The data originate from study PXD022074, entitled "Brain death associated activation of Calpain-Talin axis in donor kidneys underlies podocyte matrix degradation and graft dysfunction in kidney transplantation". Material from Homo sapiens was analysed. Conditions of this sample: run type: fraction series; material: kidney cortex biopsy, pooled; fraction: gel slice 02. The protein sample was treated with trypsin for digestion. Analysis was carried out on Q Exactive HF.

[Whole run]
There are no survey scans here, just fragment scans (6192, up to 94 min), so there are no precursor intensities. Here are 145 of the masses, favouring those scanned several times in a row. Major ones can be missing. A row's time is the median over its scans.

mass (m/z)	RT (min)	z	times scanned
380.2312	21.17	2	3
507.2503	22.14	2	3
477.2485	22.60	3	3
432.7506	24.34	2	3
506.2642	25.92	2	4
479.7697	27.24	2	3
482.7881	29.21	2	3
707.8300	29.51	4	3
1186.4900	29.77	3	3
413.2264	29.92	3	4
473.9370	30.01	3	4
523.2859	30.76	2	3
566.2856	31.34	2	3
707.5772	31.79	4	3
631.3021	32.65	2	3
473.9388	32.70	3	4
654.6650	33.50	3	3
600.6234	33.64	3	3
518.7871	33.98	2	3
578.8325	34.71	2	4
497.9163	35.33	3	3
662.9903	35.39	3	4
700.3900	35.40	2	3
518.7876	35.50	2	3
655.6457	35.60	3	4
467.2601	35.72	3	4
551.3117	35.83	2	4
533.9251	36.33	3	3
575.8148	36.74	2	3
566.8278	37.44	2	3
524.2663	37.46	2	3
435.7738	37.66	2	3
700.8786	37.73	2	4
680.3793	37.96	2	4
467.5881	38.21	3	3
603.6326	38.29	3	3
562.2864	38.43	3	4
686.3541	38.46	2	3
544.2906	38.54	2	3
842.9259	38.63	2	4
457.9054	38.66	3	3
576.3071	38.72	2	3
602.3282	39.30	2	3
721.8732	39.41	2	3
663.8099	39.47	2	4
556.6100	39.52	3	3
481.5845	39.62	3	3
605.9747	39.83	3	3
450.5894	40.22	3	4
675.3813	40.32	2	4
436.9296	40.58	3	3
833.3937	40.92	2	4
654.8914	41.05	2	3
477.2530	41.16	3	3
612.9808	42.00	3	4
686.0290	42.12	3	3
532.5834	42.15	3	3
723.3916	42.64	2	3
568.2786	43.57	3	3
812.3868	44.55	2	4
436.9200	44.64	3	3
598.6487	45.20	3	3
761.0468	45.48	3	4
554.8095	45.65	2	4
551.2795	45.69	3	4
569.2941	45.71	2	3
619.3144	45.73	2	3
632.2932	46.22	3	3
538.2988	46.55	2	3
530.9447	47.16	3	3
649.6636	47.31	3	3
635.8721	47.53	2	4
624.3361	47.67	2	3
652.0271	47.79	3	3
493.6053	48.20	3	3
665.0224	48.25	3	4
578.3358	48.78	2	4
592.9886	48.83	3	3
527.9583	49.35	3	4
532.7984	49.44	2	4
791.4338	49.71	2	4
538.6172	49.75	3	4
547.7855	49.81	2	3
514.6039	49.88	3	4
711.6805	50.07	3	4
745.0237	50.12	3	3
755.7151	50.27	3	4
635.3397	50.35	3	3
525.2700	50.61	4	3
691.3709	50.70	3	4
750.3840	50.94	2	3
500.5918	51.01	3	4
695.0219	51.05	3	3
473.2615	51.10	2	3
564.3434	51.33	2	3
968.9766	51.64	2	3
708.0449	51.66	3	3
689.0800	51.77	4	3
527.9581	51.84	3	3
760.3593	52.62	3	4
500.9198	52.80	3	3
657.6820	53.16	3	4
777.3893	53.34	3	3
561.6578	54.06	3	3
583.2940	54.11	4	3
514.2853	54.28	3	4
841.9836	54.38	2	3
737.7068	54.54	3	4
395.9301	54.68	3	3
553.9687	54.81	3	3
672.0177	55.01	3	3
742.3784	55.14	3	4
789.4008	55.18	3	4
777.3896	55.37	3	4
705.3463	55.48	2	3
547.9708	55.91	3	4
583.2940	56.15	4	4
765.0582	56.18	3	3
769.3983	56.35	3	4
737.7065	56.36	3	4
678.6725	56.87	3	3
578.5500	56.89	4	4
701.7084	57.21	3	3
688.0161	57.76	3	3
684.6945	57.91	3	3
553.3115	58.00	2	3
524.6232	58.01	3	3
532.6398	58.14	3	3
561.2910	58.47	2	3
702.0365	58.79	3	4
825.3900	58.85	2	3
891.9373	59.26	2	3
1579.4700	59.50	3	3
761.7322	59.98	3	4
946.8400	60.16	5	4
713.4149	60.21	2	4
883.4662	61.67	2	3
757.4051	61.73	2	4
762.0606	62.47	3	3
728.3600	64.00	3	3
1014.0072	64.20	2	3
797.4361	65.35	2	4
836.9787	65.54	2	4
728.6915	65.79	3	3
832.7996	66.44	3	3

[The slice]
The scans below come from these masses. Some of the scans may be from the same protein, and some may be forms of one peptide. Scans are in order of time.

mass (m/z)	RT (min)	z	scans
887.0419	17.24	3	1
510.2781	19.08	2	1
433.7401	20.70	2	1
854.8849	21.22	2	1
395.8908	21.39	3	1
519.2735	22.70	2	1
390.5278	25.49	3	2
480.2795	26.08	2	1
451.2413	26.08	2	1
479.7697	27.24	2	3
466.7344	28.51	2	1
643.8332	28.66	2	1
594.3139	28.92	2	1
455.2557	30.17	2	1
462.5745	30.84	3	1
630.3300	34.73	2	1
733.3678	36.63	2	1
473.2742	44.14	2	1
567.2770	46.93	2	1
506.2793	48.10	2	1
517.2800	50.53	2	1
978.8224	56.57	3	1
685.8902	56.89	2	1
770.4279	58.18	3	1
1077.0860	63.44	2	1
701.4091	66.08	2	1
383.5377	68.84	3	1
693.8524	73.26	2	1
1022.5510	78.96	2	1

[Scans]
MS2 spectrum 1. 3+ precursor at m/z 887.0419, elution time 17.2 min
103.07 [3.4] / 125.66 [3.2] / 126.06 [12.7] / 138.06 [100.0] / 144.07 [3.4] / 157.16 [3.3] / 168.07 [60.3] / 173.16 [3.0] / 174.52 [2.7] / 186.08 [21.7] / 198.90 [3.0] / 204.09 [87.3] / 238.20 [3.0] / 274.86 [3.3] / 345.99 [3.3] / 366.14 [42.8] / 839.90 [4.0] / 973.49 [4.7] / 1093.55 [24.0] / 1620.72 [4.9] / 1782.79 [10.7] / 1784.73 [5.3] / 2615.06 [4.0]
Proposed peptide: not identified

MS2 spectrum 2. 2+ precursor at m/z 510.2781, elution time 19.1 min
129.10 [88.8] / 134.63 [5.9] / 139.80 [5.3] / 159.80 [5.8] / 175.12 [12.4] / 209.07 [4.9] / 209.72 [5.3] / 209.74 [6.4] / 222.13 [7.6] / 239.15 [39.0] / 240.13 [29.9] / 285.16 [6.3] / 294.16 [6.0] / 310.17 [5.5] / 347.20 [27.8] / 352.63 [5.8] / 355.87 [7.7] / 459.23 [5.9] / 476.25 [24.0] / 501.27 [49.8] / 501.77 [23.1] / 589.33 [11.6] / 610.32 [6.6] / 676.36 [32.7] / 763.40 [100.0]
Proposed peptide: QKSSLEATR - 0.99
Source protein: Microtubule-actin cross-linking factor 1, isoforms 1/2/3/4/5 (MACF1, Q9UPN3)
Fragment assignments:
129.10 [88.8] "none" / 134.63 [5.9] "none" / 139.80 [5.3] "none" / 159.80 [5.8] "none" / 175.12 [12.4] "y1" / 209.07 [4.9] "none" / 209.72 [5.3] "none" / 209.74 [6.4] "none" / 222.13 [7.6] "none" / 239.15 [39.0] "b2-H2O" / 240.13 [29.9] "b2-NH3" / 285.16 [6.3] "none" / 294.16 [6.0] "none" / 310.17 [5.5] "none" / 347.20 [27.8] "y3" / 352.63 [5.8] "none" / 355.87 [7.7] "none" / 459.23 [5.9] "none" / 476.25 [24.0] "y4" / 501.27 [49.8] "precursor-H2O 2+" / 501.77 [23.1] "precursor-NH3 2+" / 589.33 [11.6] "y5" / 610.32 [6.6] "none" / 676.36 [32.7] "y6" / 763.40 [100.0] "y7"

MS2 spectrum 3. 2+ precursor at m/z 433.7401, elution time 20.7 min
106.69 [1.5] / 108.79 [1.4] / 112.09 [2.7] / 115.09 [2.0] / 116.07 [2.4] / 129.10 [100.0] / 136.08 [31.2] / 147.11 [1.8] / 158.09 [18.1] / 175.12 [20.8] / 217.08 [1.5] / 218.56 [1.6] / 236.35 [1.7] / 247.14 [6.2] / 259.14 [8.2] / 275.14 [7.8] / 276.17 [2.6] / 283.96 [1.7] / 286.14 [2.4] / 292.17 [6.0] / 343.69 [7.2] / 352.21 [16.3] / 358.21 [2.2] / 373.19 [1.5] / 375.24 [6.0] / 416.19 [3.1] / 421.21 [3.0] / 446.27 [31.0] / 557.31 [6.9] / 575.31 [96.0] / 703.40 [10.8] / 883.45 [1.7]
Proposed peptide: YKEAVTR - 0.99
Source protein: Nesprin-2 (SYNE2, Q8WXH0)
Fragment assignments:
106.69 [1.5] "none" / 108.79 [1.4] "none" / 112.09 [2.7] "imm(R-NH3)" / 115.09 [2.0] "none" / 116.07 [2.4] "none" / 129.10 [100.0] "none" / 136.08 [31.2] "imm(Y)" / 147.11 [1.8] "none" / 158.09 [18.1] "y1-NH3" / 175.12 [20.8] "y1" / 217.08 [1.5] "none" / 218.56 [1.6] "none" / 236.35 [1.7] "none" / 247.14 [6.2] "none" / 259.14 [8.2] "y2-NH3" / 275.14 [7.8] "b2-NH3" / 276.17 [2.6] "y2" / 283.96 [1.7] "none" / 286.14 [2.4] "none" / 292.17 [6.0] "b2" / 343.69 [7.2] "y6-NH3 2+" / 352.21 [16.3] "y6 2+" / 358.21 [2.2] "y3-NH3" / 373.19 [1.5] "none" / 375.24 [6.0] "y3" / 416.19 [3.1] "none" / 421.21 [3.0] "b3" / 446.27 [31.0] "y4" / 557.31 [6.9] "y5-H2O" / 575.31 [96.0] "y5" / 703.40 [10.8] "y6" / 883.45 [1.7] "none"

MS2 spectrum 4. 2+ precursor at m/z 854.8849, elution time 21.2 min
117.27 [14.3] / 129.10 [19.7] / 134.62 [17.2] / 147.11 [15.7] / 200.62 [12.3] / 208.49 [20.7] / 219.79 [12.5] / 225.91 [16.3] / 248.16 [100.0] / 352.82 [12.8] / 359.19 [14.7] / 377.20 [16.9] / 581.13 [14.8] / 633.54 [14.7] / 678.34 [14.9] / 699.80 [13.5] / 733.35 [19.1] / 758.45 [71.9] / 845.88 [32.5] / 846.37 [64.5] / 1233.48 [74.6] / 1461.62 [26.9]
Proposed peptide: QREENSSEASDVETK - 0.90
Source protein: Nesprin-2 (SYNE2, Q8WXH0)
Fragment assignments:
117.27 [14.3] "none" / 129.10 [19.7] "y1-H2O" / 134.62 [17.2] "none" / 147.11 [15.7] "y1" / 200.62 [12.3] "none" / 208.49 [20.7] "none" / 219.79 [12.5] "none" / 225.91 [16.3] "none" / 248.16 [100.0] "y2" / 352.82 [12.8] "none" / 359.19 [14.7] "y3-H2O" / 377.20 [16.9] "y3" / 581.13 [14.8] "none" / 633.54 [14.7] "none" / 678.34 [14.9] "y6" / 699.80 [13.5] "none" / 733.35 [19.1] "none" / 758.45 [71.9] "none" / 845.88 [32.5] "precursor-H2O 2+" / 846.37 [64.5] "precursor-NH3 2+" / 1233.48 [74.6] "b11" / 1461.62 [26.9] "b13"

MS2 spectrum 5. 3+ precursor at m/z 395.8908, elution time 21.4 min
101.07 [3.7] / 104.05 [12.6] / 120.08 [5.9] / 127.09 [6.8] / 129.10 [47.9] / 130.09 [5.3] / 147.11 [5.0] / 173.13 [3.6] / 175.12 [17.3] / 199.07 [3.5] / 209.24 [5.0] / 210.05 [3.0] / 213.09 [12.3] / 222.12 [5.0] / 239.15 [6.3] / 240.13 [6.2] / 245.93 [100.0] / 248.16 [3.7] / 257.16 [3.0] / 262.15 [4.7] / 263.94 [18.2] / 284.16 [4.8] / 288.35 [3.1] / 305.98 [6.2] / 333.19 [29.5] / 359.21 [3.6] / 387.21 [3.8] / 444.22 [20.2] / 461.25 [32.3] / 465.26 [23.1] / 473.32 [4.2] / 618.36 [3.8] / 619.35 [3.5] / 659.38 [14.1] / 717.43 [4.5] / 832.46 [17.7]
Proposed peptide: KQPDVDRVTK - 0.99
Source protein: Microtubule-actin cross-linking factor 1, isoforms 1/2/3/4/5 (MACF1, Q9UPN3)
Fragment assignments:
101.07 [3.7] "imm(Q)" / 104.05 [12.6] "none" / 120.08 [5.9] "none" / 127.09 [6.8] "none" / 129.10 [47.9] "y1-H2O" / 130.09 [5.3] "y1-NH3" / 147.11 [5.0] "y1" / 173.13 [3.6] "none" / 175.12 [17.3] "none" / 199.07 [3.5] "none" / 209.24 [5.0] "none" / 210.05 [3.0] "none" / 213.09 [12.3] "none" / 222.12 [5.0] "none" / 239.15 [6.3] "b2-H2O" / 240.13 [6.2] "b2-NH3" / 245.93 [100.0] "none" / 248.16 [3.7] "y2" / 257.16 [3.0] "b2" / 262.15 [4.7] "none" / 263.94 [18.2] "none" / 284.16 [4.8] "none" / 288.35 [3.1] "none" / 305.98 [6.2] "none" / 333.19 [29.5] "none" / 359.21 [3.6] "y6 2+" / 387.21 [3.8] "none" / 444.22 [20.2] "none" / 461.25 [32.3] "b8-NH3 2+" / 465.26 [23.1] "y8 2+" / 473.32 [4.2] "none" / 618.36 [3.8] "y5" / 619.35 [3.5] "none" / 659.38 [14.1] "none" / 717.43 [4.5] "y6" / 832.46 [17.7] "y7"

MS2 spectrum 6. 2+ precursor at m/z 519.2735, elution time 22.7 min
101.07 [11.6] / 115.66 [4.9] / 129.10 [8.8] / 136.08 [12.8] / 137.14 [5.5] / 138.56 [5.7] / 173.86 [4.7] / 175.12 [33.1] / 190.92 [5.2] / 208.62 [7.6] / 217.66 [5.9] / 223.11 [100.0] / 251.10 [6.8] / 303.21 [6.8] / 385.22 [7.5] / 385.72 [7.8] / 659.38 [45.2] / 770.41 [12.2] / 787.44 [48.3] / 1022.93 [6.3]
Proposed peptide: SYQNEIKR - 0.98
Source protein: Nesprin-2 (SYNE2, Q8WXH0)
Fragment assignments:
101.07 [11.6] "imm(Q)" / 115.66 [4.9] "none" / 129.10 [8.8] "none" / 136.08 [12.8] "imm(Y)" / 137.14 [5.5] "none" / 138.56 [5.7] "none" / 173.86 [4.7] "none" / 175.12 [33.1] "y1" / 190.92 [5.2] "none" / 208.62 [7.6] "none" / 217.66 [5.9] "none" / 223.11 [100.0] "a2" / 251.10 [6.8] "b2" / 303.21 [6.8] "y2" / 385.22 [7.5] "y6-H2O 2+" / 385.72 [7.8] "none" / 659.38 [45.2] "y5" / 770.41 [12.2] "y6-NH3" / 787.44 [48.3] "y6" / 1022.93 [6.3] "none"

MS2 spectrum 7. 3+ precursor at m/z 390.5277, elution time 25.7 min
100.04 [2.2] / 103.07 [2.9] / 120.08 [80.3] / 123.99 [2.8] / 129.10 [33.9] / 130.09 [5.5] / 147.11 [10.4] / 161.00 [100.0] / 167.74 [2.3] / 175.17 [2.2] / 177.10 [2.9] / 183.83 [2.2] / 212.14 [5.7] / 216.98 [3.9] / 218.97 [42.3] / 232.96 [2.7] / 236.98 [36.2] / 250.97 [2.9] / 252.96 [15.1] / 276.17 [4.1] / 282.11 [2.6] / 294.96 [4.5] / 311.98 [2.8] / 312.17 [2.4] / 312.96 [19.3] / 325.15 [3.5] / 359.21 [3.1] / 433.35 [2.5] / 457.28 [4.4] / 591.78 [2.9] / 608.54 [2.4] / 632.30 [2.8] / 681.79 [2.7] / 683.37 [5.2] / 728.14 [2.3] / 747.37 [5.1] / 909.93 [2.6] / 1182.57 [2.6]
Proposed peptide: unassigned

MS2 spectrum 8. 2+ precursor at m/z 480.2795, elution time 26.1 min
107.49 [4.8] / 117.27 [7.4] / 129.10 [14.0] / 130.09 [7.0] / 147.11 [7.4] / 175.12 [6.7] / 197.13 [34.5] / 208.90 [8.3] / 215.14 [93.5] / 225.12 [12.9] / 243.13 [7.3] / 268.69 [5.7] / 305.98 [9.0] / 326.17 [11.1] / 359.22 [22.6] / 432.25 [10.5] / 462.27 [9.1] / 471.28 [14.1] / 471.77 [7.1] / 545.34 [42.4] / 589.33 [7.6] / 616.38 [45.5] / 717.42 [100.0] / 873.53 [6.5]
Proposed peptide: ELTALREK - 0.99
Source protein: Microtubule-actin cross-linking factor 1, isoforms 1/2/3/4/5 (MACF1, Q9UPN3)
Fragment assignments:
107.49 [4.8] "none" / 117.27 [7.4] "none" / 129.10 [14.0] "y1-H2O" / 130.09 [7.0] "y1-NH3" / 147.11 [7.4] "y1" / 175.12 [6.7] "none" / 197.13 [34.5] "none" / 208.90 [8.3] "none" / 215.14 [93.5] "a2" / 225.12 [12.9] "b2-H2O" / 243.13 [7.3] "b2" / 268.69 [5.7] "none" / 305.98 [9.0] "none" / 326.17 [11.1] "b3-H2O" / 359.22 [22.6] "y6 2+" / 432.25 [10.5] "y3" / 462.27 [9.1] "none" / 471.28 [14.1] "precursor-H2O 2+" / 471.77 [7.1] "none" / 545.34 [42.4] "y4" / 589.33 [7.6] "none" / 616.38 [45.5] "y5" / 717.42 [100.0] "y6" / 873.53 [6.5] "none"

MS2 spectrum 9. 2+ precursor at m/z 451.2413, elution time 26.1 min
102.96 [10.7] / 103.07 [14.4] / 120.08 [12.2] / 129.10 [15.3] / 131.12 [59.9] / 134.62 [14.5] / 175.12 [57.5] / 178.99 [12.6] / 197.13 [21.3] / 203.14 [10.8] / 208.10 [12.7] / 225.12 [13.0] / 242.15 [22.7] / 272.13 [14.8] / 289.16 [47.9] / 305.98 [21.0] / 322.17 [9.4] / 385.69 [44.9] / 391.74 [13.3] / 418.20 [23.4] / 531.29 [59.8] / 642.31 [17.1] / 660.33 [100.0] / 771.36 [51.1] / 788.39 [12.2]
Proposed peptide: LQELENR - 0.99
Source protein: Nesprin-2 (SYNE2, Q8WXH0)
Fragment assignments:
102.96 [10.7] "none" / 103.07 [14.4] "none" / 120.08 [12.2] "none" / 129.10 [15.3] "none" / 131.12 [59.9] "none" / 134.62 [14.5] "none" / 175.12 [57.5] "y1" / 178.99 [12.6] "none" / 197.13 [21.3] "none" / 203.14 [10.8] "none" / 208.10 [12.7] "none" / 225.12 [13.0] "b2-NH3" / 242.15 [22.7] "b2" / 272.13 [14.8] "y2-NH3" / 289.16 [47.9] "y2" / 305.98 [21.0] "none" / 322.17 [9.4] "none" / 385.69 [44.9] "y6-H2O 2+" / 391.74 [13.3] "none" / 418.20 [23.4] "y3" / 531.29 [59.8] "y4" / 642.31 [17.1] "y5-H2O" / 660.33 [100.0] "y5" / 771.36 [51.1] "y6-NH3" / 788.39 [12.2] "y6"

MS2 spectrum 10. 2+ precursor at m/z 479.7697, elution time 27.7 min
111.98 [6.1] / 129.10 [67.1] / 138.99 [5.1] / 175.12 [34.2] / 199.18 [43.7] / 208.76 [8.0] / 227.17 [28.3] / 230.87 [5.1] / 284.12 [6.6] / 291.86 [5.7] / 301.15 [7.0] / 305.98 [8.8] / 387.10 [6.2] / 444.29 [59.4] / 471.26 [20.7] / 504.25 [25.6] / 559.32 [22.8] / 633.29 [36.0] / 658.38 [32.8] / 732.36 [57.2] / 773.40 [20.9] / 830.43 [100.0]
Proposed peptide: KGDVDGLVR - 0.99
Source protein: Nesprin-2 (SYNE2, Q8WXH0)
Fragment assignments:
111.98 [6.1] "none" / 129.10 [67.1] "none" / 138.99 [5.1] "none" / 175.12 [34.2] "y1" / 199.18 [43.7] "none" / 208.76 [8.0] "none" / 227.17 [28.3] "none" / 230.87 [5.1] "none" / 284.12 [6.6] "b3-NH3" / 291.86 [5.7] "none" / 301.15 [7.0] "b3" / 305.98 [8.8] "none" / 387.10 [6.2] "none" / 444.29 [59.4] "y4" / 471.26 [20.7] "precursor-NH3 2+" / 504.25 [25.6] "none" / 559.32 [22.8] "y5" / 633.29 [36.0] "none" / 658.38 [32.8] "y6" / 732.36 [57.2] "none" / 773.40 [20.9] "none" / 830.43 [100.0] "y8"

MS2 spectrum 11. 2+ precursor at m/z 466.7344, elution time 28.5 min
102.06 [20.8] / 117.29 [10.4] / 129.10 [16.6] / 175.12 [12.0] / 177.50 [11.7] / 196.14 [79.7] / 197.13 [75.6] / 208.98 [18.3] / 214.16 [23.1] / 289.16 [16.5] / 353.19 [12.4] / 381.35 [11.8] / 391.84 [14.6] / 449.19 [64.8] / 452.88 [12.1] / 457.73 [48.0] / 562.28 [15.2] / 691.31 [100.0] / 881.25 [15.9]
Proposed peptide: QIEIC(cam)NR - 0.99
Source protein: Nesprin-2 (SYNE2, Q8WXH0)
Fragment assignments:
102.06 [20.8] "imm(E)" / 117.29 [10.4] "none" / 129.10 [16.6] "none" / 175.12 [12.0] "y1" / 177.50 [11.7] "none" / 196.14 [79.7] "none" / 197.13 [75.6] "none" / 208.98 [18.3] "none" / 214.16 [23.1] "a2" / 289.16 [16.5] "y2" / 353.19 [12.4] "none" / 381.35 [11.8] "none" / 391.84 [14.6] "none" / 449.19 [64.8] "y3" / 452.88 [12.1] "none" / 457.73 [48.0] "precursor-H2O 2+" / 562.28 [15.2] "y4" / 691.31 [100.0] "y5" / 881.25 [15.9] "none"

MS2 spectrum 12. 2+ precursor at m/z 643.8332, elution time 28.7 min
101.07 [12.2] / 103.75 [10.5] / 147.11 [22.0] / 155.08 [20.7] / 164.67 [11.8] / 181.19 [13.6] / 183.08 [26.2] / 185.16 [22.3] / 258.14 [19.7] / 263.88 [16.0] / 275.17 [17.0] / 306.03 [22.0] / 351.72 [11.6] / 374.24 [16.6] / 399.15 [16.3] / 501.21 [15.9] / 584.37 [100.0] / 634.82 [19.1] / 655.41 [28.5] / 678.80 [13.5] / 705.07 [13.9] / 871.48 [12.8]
Proposed peptide: QAESSEAPLVQK - 0.99
Source protein: Nesprin-2 (SYNE2, Q8WXH0)
Fragment assignments:
101.07 [12.2] "a1" / 103.75 [10.5] "none" / 147.11 [22.0] "y1" / 155.08 [20.7] "none" / 164.67 [11.8] "none" / 181.19 [13.6] "none" / 183.08 [26.2] "b2-NH3" / 185.16 [22.3] "none" / 258.14 [19.7] "y2-NH3" / 263.88 [16.0] "none" / 275.17 [17.0] "y2" / 306.03 [22.0] "none" / 351.72 [11.6] "none" / 374.24 [16.6] "y3" / 399.15 [16.3] "b4-NH3" / 501.21 [15.9] "none" / 584.37 [100.0] "y5" / 634.82 [19.1] "precursor-H2O 2+" / 655.41 [28.5] "y6" / 678.80 [13.5] "none" / 705.07 [13.9] "none" / 871.48 [12.8] "y8"

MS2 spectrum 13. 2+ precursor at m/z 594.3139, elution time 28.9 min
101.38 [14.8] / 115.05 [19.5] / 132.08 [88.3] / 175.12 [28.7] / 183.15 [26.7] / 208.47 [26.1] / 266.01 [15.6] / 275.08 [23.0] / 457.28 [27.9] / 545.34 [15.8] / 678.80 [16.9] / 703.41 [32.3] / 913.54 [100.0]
Proposed peptide: NC(cam)PISAKLER - 0.90
Source protein: Microtubule-actin cross-linking factor 1, isoforms 1/2/3/4/5 (MACF1, Q9UPN3)
Fragment assignments:
101.38 [14.8] "none" / 115.05 [19.5] "none" / 132.08 [88.3] "none" / 175.12 [28.7] "y1" / 183.15 [26.7] "none" / 208.47 [26.1] "none" / 266.01 [15.6] "none" / 275.08 [23.0] "b2" / 457.28 [27.9] "y8 2+" / 545.34 [15.8] "y4" / 678.80 [16.9] "none" / 703.41 [32.3] "y6" / 913.54 [100.0] "y8"

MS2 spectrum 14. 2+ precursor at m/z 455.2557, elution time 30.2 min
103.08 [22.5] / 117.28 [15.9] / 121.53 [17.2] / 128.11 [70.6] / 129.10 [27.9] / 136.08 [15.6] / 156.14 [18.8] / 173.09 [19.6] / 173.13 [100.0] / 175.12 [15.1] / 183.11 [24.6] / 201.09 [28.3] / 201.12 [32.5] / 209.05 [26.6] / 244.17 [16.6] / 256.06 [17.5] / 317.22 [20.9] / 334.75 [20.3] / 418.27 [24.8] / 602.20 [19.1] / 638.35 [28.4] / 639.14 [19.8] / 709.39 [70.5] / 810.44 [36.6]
Proposed peptide: VTAGYTGIK - 0.99
Source protein: Microtubule-actin cross-linking factor 1, isoforms 1/2/3/4/5 (MACF1, Q9UPN3)
Fragment assignments:
103.08 [22.5] "none" / 117.28 [15.9] "none" / 121.53 [17.2] "none" / 128.11 [70.6] "none" / 129.10 [27.9] "y1-H2O" / 136.08 [15.6] "imm(Y)" / 156.14 [18.8] "none" / 173.09 [19.6] "int TA" / 173.13 [100.0] "a2" / 175.12 [15.1] "none" / 183.11 [24.6] "b2-H2O" / 201.09 [28.3] "none" / 201.12 [32.5] "b2" / 209.05 [26.6] "none" / 244.17 [16.6] "a3" / 256.06 [17.5] "none" / 317.22 [20.9] "y3" / 334.75 [20.3] "none" / 418.27 [24.8] "y4" / 602.20 [19.1] "none" / 638.35 [28.4] "y6" / 639.14 [19.8] "none" / 709.39 [70.5] "y7" / 810.44 [36.6] "y8"

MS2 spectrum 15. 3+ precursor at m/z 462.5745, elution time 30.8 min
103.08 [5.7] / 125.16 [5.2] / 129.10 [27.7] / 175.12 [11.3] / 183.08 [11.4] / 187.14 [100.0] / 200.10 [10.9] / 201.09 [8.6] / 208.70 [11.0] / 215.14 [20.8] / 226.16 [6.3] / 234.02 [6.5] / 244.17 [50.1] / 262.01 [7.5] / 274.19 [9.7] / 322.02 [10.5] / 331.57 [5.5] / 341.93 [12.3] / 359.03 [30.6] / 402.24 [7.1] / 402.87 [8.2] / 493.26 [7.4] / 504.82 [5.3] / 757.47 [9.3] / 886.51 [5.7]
Proposed peptide: none found

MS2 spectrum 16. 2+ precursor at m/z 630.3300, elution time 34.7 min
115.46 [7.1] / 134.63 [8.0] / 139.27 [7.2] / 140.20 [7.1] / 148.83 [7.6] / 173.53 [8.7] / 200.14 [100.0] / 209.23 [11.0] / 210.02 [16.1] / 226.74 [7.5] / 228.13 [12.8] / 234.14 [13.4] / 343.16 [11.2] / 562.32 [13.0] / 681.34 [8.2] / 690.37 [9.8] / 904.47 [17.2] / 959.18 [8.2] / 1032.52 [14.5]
Proposed peptide: NIQDVQSQISK - 0.90
Source protein: Nesprin-2 (SYNE2, Q8WXH0)
Fragment assignments:
115.46 [7.1] "none" / 134.63 [8.0] "none" / 139.27 [7.2] "none" / 140.20 [7.1] "none" / 148.83 [7.6] "none" / 173.53 [8.7] "none" / 200.14 [100.0] "a2" / 209.23 [11.0] "none" / 210.02 [16.1] "none" / 226.74 [7.5] "none" / 228.13 [12.8] "b2" / 234.14 [13.4] "y2" / 343.16 [11.2] "int QDV" / 562.32 [13.0] "y5" / 681.34 [8.2] "none" / 690.37 [9.8] "y6" / 904.47 [17.2] "y8" / 959.18 [8.2] "none" / 1032.52 [14.5] "y9"

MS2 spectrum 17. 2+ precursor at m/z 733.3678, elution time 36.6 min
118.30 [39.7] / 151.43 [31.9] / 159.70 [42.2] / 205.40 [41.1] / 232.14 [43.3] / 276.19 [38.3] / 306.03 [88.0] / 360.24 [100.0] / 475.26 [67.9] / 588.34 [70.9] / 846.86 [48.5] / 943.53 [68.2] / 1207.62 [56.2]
Proposed peptide: EETYNQLLDKGR - 0.99
Source protein: Microtubule-actin cross-linking factor 1, isoforms 1/2/3/4/5 (MACF1, Q9UPN3)
Fragment assignments:
118.30 [39.7] "none" / 151.43 [31.9] "none" / 159.70 [42.2] "none" / 205.40 [41.1] "none" / 232.14 [43.3] "y2" / 276.19 [38.3] "none" / 306.03 [88.0] "none" / 360.24 [100.0] "y3" / 475.26 [67.9] "y4" / 588.34 [70.9] "y5" / 846.86 [48.5] "none" / 943.53 [68.2] "y8" / 1207.62 [56.2] "y10"

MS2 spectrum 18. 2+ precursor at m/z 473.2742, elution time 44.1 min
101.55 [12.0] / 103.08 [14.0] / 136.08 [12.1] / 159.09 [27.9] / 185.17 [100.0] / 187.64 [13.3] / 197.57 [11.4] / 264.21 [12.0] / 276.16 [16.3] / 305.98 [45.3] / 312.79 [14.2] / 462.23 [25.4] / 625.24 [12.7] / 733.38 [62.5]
Proposed peptide: IVSALWEK - 0.90
Source protein: Nesprin-2 (SYNE2, Q8WXH0)
Fragment assignments:
101.55 [12.0] "none" / 103.08 [14.0] "none" / 136.08 [12.1] "none" / 159.09 [27.9] "imm(W)" / 185.17 [100.0] "a2" / 187.64 [13.3] "none" / 197.57 [11.4] "none" / 264.21 [12.0] "none" / 276.16 [16.3] "y2" / 305.98 [45.3] "none" / 312.79 [14.2] "none" / 462.23 [25.4] "y3" / 625.24 [12.7] "none" / 733.38 [62.5] "y6"

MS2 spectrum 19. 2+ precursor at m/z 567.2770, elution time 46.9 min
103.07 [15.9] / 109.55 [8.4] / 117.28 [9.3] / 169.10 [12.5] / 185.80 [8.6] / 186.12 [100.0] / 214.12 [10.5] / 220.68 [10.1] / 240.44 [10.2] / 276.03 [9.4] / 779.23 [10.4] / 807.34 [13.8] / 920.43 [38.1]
Proposed peptide: NVIDEWTEK - 0.55
Source protein: Nesprin-2 (SYNE2, Q8WXH0), if the peptide is right
Fragment assignments:
103.07 [15.9] "none" / 109.55 [8.4] "none" / 117.28 [9.3] "none" / 169.10 [12.5] "none" / 185.80 [8.6] "none" / 186.12 [100.0] "a2" / 214.12 [10.5] "b2" / 220.68 [10.1] "none" / 240.44 [10.2] "none" / 276.03 [9.4] "none" / 779.23 [10.4] "none" / 807.34 [13.8] "y6" / 920.43 [38.1] "y7"

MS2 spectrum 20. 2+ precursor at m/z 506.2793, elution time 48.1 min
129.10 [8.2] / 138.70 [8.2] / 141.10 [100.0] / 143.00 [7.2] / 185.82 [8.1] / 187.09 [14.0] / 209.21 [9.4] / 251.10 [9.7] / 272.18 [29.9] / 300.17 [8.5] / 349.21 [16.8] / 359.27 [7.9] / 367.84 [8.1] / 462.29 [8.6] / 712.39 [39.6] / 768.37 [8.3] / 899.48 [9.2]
Proposed peptide: LWSYLTTK - 0.90
Source protein: Inter-alpha-trypsin inhibitor heavy chain H5 (ITIH5, Q86UX2)
Fragment assignments:
129.10 [8.2] "y1-H2O" / 138.70 [8.2] "none" / 141.10 [100.0] "none" / 143.00 [7.2] "none" / 185.82 [8.1] "none" / 187.09 [14.0] "none" / 209.21 [9.4] "none" / 251.10 [9.7] "none" / 272.18 [29.9] "a2" / 300.17 [8.5] "b2" / 349.21 [16.8] "y3" / 359.27 [7.9] "none" / 367.84 [8.1] "none" / 462.29 [8.6] "y4" / 712.39 [39.6] "y6" / 768.37 [8.3] "none" / 899.48 [9.2] "none"

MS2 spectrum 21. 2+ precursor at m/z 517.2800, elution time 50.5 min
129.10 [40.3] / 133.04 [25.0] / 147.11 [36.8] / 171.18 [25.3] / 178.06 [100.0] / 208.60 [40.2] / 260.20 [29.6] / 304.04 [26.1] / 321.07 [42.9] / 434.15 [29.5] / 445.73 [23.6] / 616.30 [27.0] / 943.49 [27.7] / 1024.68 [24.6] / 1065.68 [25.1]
Proposed peptide: C(cam)C(cam)ILQVLK - 0.85
Source protein: Nesprin-2 (SYNE2, Q8WXH0)
Fragment assignments:
129.10 [40.3] "y1-H2O" / 133.04 [25.0] "a1" / 147.11 [36.8] "y1" / 171.18 [25.3] "none" / 178.06 [100.0] "none" / 208.60 [40.2] "none" / 260.20 [29.6] "y2" / 304.04 [26.1] "none" / 321.07 [42.9] "b2" / 434.15 [29.5] "b3" / 445.73 [23.6] "none" / 616.30 [27.0] "none" / 943.49 [27.7] "none" / 1024.68 [24.6] "none" / 1065.68 [25.1] "none"

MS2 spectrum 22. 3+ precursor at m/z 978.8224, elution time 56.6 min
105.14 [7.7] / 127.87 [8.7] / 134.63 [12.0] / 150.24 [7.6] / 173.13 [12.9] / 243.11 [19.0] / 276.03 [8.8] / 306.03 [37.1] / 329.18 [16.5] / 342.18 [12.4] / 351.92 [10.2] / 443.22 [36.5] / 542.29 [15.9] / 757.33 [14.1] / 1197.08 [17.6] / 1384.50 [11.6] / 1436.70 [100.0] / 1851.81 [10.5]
Proposed peptide: SIQNVPESSGAVETVPAFQEITSMKER - 0.60
Source protein: Nesprin-2 (SYNE2, Q8WXH0), if the peptide is right
Fragment assignments:
105.14 [7.7] "none" / 127.87 [8.7] "none" / 134.63 [12.0] "none" / 150.24 [7.6] "none" / 173.13 [12.9] "a2" / 243.11 [19.0] "int QN" / 276.03 [8.8] "none" / 306.03 [37.1] "none" / 329.18 [16.5] "b3" / 342.18 [12.4] "int QNV" / 351.92 [10.2] "none" / 443.22 [36.5] "b4" / 542.29 [15.9] "b5" / 757.33 [14.1] "none" / 1197.08 [17.6] "y22 2+" / 1384.50 [11.6] "none" / 1436.70 [100.0] "y12" / 1851.81 [10.5] "none"

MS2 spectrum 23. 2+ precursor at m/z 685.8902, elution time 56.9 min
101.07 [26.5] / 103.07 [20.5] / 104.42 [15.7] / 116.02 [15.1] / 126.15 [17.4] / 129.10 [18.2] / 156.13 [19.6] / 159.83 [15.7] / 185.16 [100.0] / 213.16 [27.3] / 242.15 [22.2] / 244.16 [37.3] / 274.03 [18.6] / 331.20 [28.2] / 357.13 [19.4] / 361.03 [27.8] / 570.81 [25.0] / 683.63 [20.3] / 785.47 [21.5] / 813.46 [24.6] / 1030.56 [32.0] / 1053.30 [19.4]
Proposed peptide: VLQNMVLELSPK - 0.90
Source protein: Nesprin-2 (SYNE2, Q8WXH0)
Fragment assignments:
101.07 [26.5] "imm(Q)" / 103.07 [20.5] "none" / 104.42 [15.7] "none" / 116.02 [15.1] "none" / 126.15 [17.4] "none" / 129.10 [18.2] "y1-H2O" / 156.13 [19.6] "none" / 159.83 [15.7] "none" / 185.16 [100.0] "a2" / 213.16 [27.3] "b2" / 242.15 [22.2] "int LQ" / 244.16 [37.3] "y2" / 274.03 [18.6] "none" / 331.20 [28.2] "y3" / 357.13 [19.4] "none" / 361.03 [27.8] "none" / 570.81 [25.0] "y10-H2O 2+" / 683.63 [20.3] "none" / 785.47 [21.5] "y7" / 813.46 [24.6] "none" / 1030.56 [32.0] "y9" / 1053.30 [19.4] "none"

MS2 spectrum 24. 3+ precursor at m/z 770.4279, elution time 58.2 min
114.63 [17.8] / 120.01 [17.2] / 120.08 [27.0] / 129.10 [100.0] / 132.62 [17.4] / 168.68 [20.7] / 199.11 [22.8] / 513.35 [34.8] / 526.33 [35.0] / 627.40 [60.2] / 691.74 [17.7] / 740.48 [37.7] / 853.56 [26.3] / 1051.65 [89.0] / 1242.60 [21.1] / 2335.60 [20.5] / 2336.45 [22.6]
Proposed peptide: FPTLTNINENNPTLLNPIKR - 0.90
Source protein: NADH-ubiquinone oxidoreductase chain 5 (MT-ND5, P03915)
Fragment assignments:
114.63 [17.8] "none" / 120.01 [17.2] "none" / 120.08 [27.0] "imm(F)" / 129.10 [100.0] "none" / 132.62 [17.4] "none" / 168.68 [20.7] "none" / 199.11 [22.8] "int PT" / 513.35 [34.8] "y4" / 526.33 [35.0] "y9 2+" / 627.40 [60.2] "y5" / 691.74 [17.7] "none" / 740.48 [37.7] "y6" / 853.56 [26.3] "y7" / 1051.65 [89.0] "y9" / 1242.60 [21.1] "none" / 2335.60 [20.5] "none" / 2336.45 [22.6] "none"

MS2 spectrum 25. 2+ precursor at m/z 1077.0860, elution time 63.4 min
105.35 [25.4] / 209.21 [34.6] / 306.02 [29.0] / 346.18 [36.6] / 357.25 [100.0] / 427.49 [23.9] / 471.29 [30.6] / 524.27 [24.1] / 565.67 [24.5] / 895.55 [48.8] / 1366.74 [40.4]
Against scan 24, this peptide measures about 156.10 Da lighter. Moved by the same mass: scan 24's y4 to 357.25 (y3 here), y5 to 471.29 (y4 here), y9 to 895.55 (y8 here).
Proposed peptide: FPTLTNINENNPTLLNPIK - 0.90
Source protein: NADH-ubiquinone oxidoreductase chain 5 (MT-ND5, P03915)
Fragment assignments:
105.35 [25.4] "none" / 209.21 [34.6] "none" / 306.02 [29.0] "none" / 346.18 [36.6] "b3" / 357.25 [100.0] "y3" / 427.49 [23.9] "none" / 471.29 [30.6] "y4" / 524.27 [24.1] "none" / 565.67 [24.5] "none" / 895.55 [48.8] "y8" / 1366.74 [40.4] "y12"

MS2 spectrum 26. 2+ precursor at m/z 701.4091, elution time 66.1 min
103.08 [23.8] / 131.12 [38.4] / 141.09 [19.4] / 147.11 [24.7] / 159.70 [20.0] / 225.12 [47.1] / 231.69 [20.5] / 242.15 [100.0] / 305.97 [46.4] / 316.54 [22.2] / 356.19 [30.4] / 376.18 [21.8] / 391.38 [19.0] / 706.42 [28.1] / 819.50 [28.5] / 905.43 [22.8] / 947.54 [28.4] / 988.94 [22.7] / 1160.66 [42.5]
Proposed peptide: LQNVQIALDFLK - 0.90
Source protein: Microtubule-actin cross-linking factor 1, isoforms 1/2/3/4/5 (MACF1, Q9UPN3)
Fragment assignments:
103.08 [23.8] "none" / 131.12 [38.4] "none" / 141.09 [19.4] "none" / 147.11 [24.7] "y1" / 159.70 [20.0] "none" / 225.12 [47.1] "b2-NH3" / 231.69 [20.5] "none" / 242.15 [100.0] "b2" / 305.97 [46.4] "none" / 316.54 [22.2] "none" / 356.19 [30.4] "b3" / 376.18 [21.8] "int LDF" / 391.38 [19.0] "none" / 706.42 [28.1] "y6" / 819.50 [28.5] "y7" / 905.43 [22.8] "none" / 947.54 [28.4] "none" / 988.94 [22.7] "none" / 1160.66 [42.5] "y10"

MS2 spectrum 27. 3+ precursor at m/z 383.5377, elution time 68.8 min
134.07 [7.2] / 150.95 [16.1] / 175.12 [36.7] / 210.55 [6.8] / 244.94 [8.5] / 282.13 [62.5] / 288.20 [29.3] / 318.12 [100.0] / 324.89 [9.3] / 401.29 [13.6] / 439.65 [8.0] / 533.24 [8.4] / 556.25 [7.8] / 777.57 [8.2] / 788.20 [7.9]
Proposed peptide: QEM(ox)ETILLR - 0.90
Source protein: Progesterone-induced-blocking factor 1 (PIBF1, Q8WXW3)
Fragment assignments:
134.07 [7.2] "none" / 150.95 [16.1] "none" / 175.12 [36.7] "y1" / 210.55 [6.8] "none" / 244.94 [8.5] "none" / 282.13 [62.5] "none" / 288.20 [29.3] "y2" / 318.12 [100.0] "none" / 324.89 [9.3] "none" / 401.29 [13.6] "y3" / 439.65 [8.0] "none" / 533.24 [8.4] "none" / 556.25 [7.8] "none" / 777.57 [8.2] "none" / 788.20 [7.9] "none"

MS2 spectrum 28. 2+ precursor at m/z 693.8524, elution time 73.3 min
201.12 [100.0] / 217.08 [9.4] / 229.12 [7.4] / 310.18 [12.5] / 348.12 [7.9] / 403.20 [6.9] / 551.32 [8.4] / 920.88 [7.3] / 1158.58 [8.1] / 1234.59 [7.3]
Proposed peptide: DISEMFLQIYK - 0.90
Source protein: Mucin-1 (MUC1, P15941)
Fragment assignments:
201.12 [100.0] "a2" / 217.08 [9.4] "int SE" / 229.12 [7.4] "b2" / 310.18 [12.5] "y2" / 348.12 [7.9] "int SEM" / 403.20 [6.9] "none" / 551.32 [8.4] "y4" / 920.88 [7.3] "none" / 1158.58 [8.1] "y9" / 1234.59 [7.3] "none"

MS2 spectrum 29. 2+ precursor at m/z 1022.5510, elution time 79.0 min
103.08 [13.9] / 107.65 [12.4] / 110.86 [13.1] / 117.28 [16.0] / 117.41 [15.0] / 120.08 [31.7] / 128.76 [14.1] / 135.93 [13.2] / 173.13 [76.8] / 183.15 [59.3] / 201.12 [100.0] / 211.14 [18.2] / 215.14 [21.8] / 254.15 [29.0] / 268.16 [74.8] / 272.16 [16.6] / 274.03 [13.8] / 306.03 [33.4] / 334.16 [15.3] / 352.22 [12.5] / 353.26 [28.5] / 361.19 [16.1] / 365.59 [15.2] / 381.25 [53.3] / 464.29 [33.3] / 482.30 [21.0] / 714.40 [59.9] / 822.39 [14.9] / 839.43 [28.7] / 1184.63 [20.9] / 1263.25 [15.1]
Proposed peptide: unassigned

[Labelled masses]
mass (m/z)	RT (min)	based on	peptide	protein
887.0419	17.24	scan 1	not assigned	-
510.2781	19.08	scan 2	QKSSLEATR	MACF1
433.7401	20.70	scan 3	YKEAVTR	SYNE2
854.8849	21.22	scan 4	QREENSSEASDVETK	SYNE2
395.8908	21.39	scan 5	KQPDVDRVTK	MACF1
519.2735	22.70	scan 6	SYQNEIKR	SYNE2
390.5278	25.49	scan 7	not assigned	-
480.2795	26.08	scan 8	ELTALREK	MACF1
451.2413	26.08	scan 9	LQELENR	SYNE2
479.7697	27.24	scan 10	KGDVDGLVR	SYNE2
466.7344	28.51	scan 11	QIEIC(cam)NR	SYNE2
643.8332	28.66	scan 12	QAESSEAPLVQK	SYNE2
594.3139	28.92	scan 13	NC(cam)PISAKLER	MACF1
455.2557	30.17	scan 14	VTAGYTGIK	MACF1
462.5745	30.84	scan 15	not assigned	-
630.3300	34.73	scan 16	NIQDVQSQISK	SYNE2
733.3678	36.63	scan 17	EETYNQLLDKGR	MACF1
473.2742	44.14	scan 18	IVSALWEK	SYNE2
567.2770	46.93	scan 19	NVIDEWTEK (uncertain)	SYNE2, if the peptide is right
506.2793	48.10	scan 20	LWSYLTTK	ITIH5
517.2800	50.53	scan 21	C(cam)C(cam)ILQVLK	SYNE2
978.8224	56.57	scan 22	SIQNVPESSGAVETVPAFQEITSMKER (uncertain)	SYNE2, if the peptide is right
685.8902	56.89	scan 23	VLQNMVLELSPK	SYNE2
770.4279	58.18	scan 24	FPTLTNINENNPTLLNPIKR	MT-ND5
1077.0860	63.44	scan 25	FPTLTNINENNPTLLNPIK	MT-ND5
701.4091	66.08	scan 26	LQNVQIALDFLK	MACF1
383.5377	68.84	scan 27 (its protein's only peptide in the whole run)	QEM(ox)ETILLR	PIBF1 (rests on one peptide)
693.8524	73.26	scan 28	DISEMFLQIYK	MUC1
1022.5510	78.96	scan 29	not assigned	-

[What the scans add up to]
- Scans 2, 5, 8, 13, 14, 17 and 26: 7 peptides of Microtubule-actin cross-linking factor 1, isoforms 1/2/3/4/5 (MACF1, Q9UPN3). These scans cover residues 136-147, 207-215, 3695-3702, 4165-4173, 4824-4833, 6386-6397 and 6933-6942 of its 7388 residues.
- Scans 3, 4, 6, 9, 10, 11, 12, 16, 18, 21 and 23: 11 peptides of Nesprin-2 (SYNE2, Q8WXH0). These scans cover residues 1271-1277, 1442-1452, 2103-2114, 2292-2298, 2993-3000, 3136-3147, 3215-3229, 3261-3267, 3442-3449, 4637-4644 and 5692-5700 of its 6885 residues. Scans 19 and 22 may belong here too.
- Scans 24 and 25: 2 peptides of NADH-ubiquinone oxidoreductase chain 5 (MT-ND5, P03915). These scans cover residues 437-456 of its 603 residues.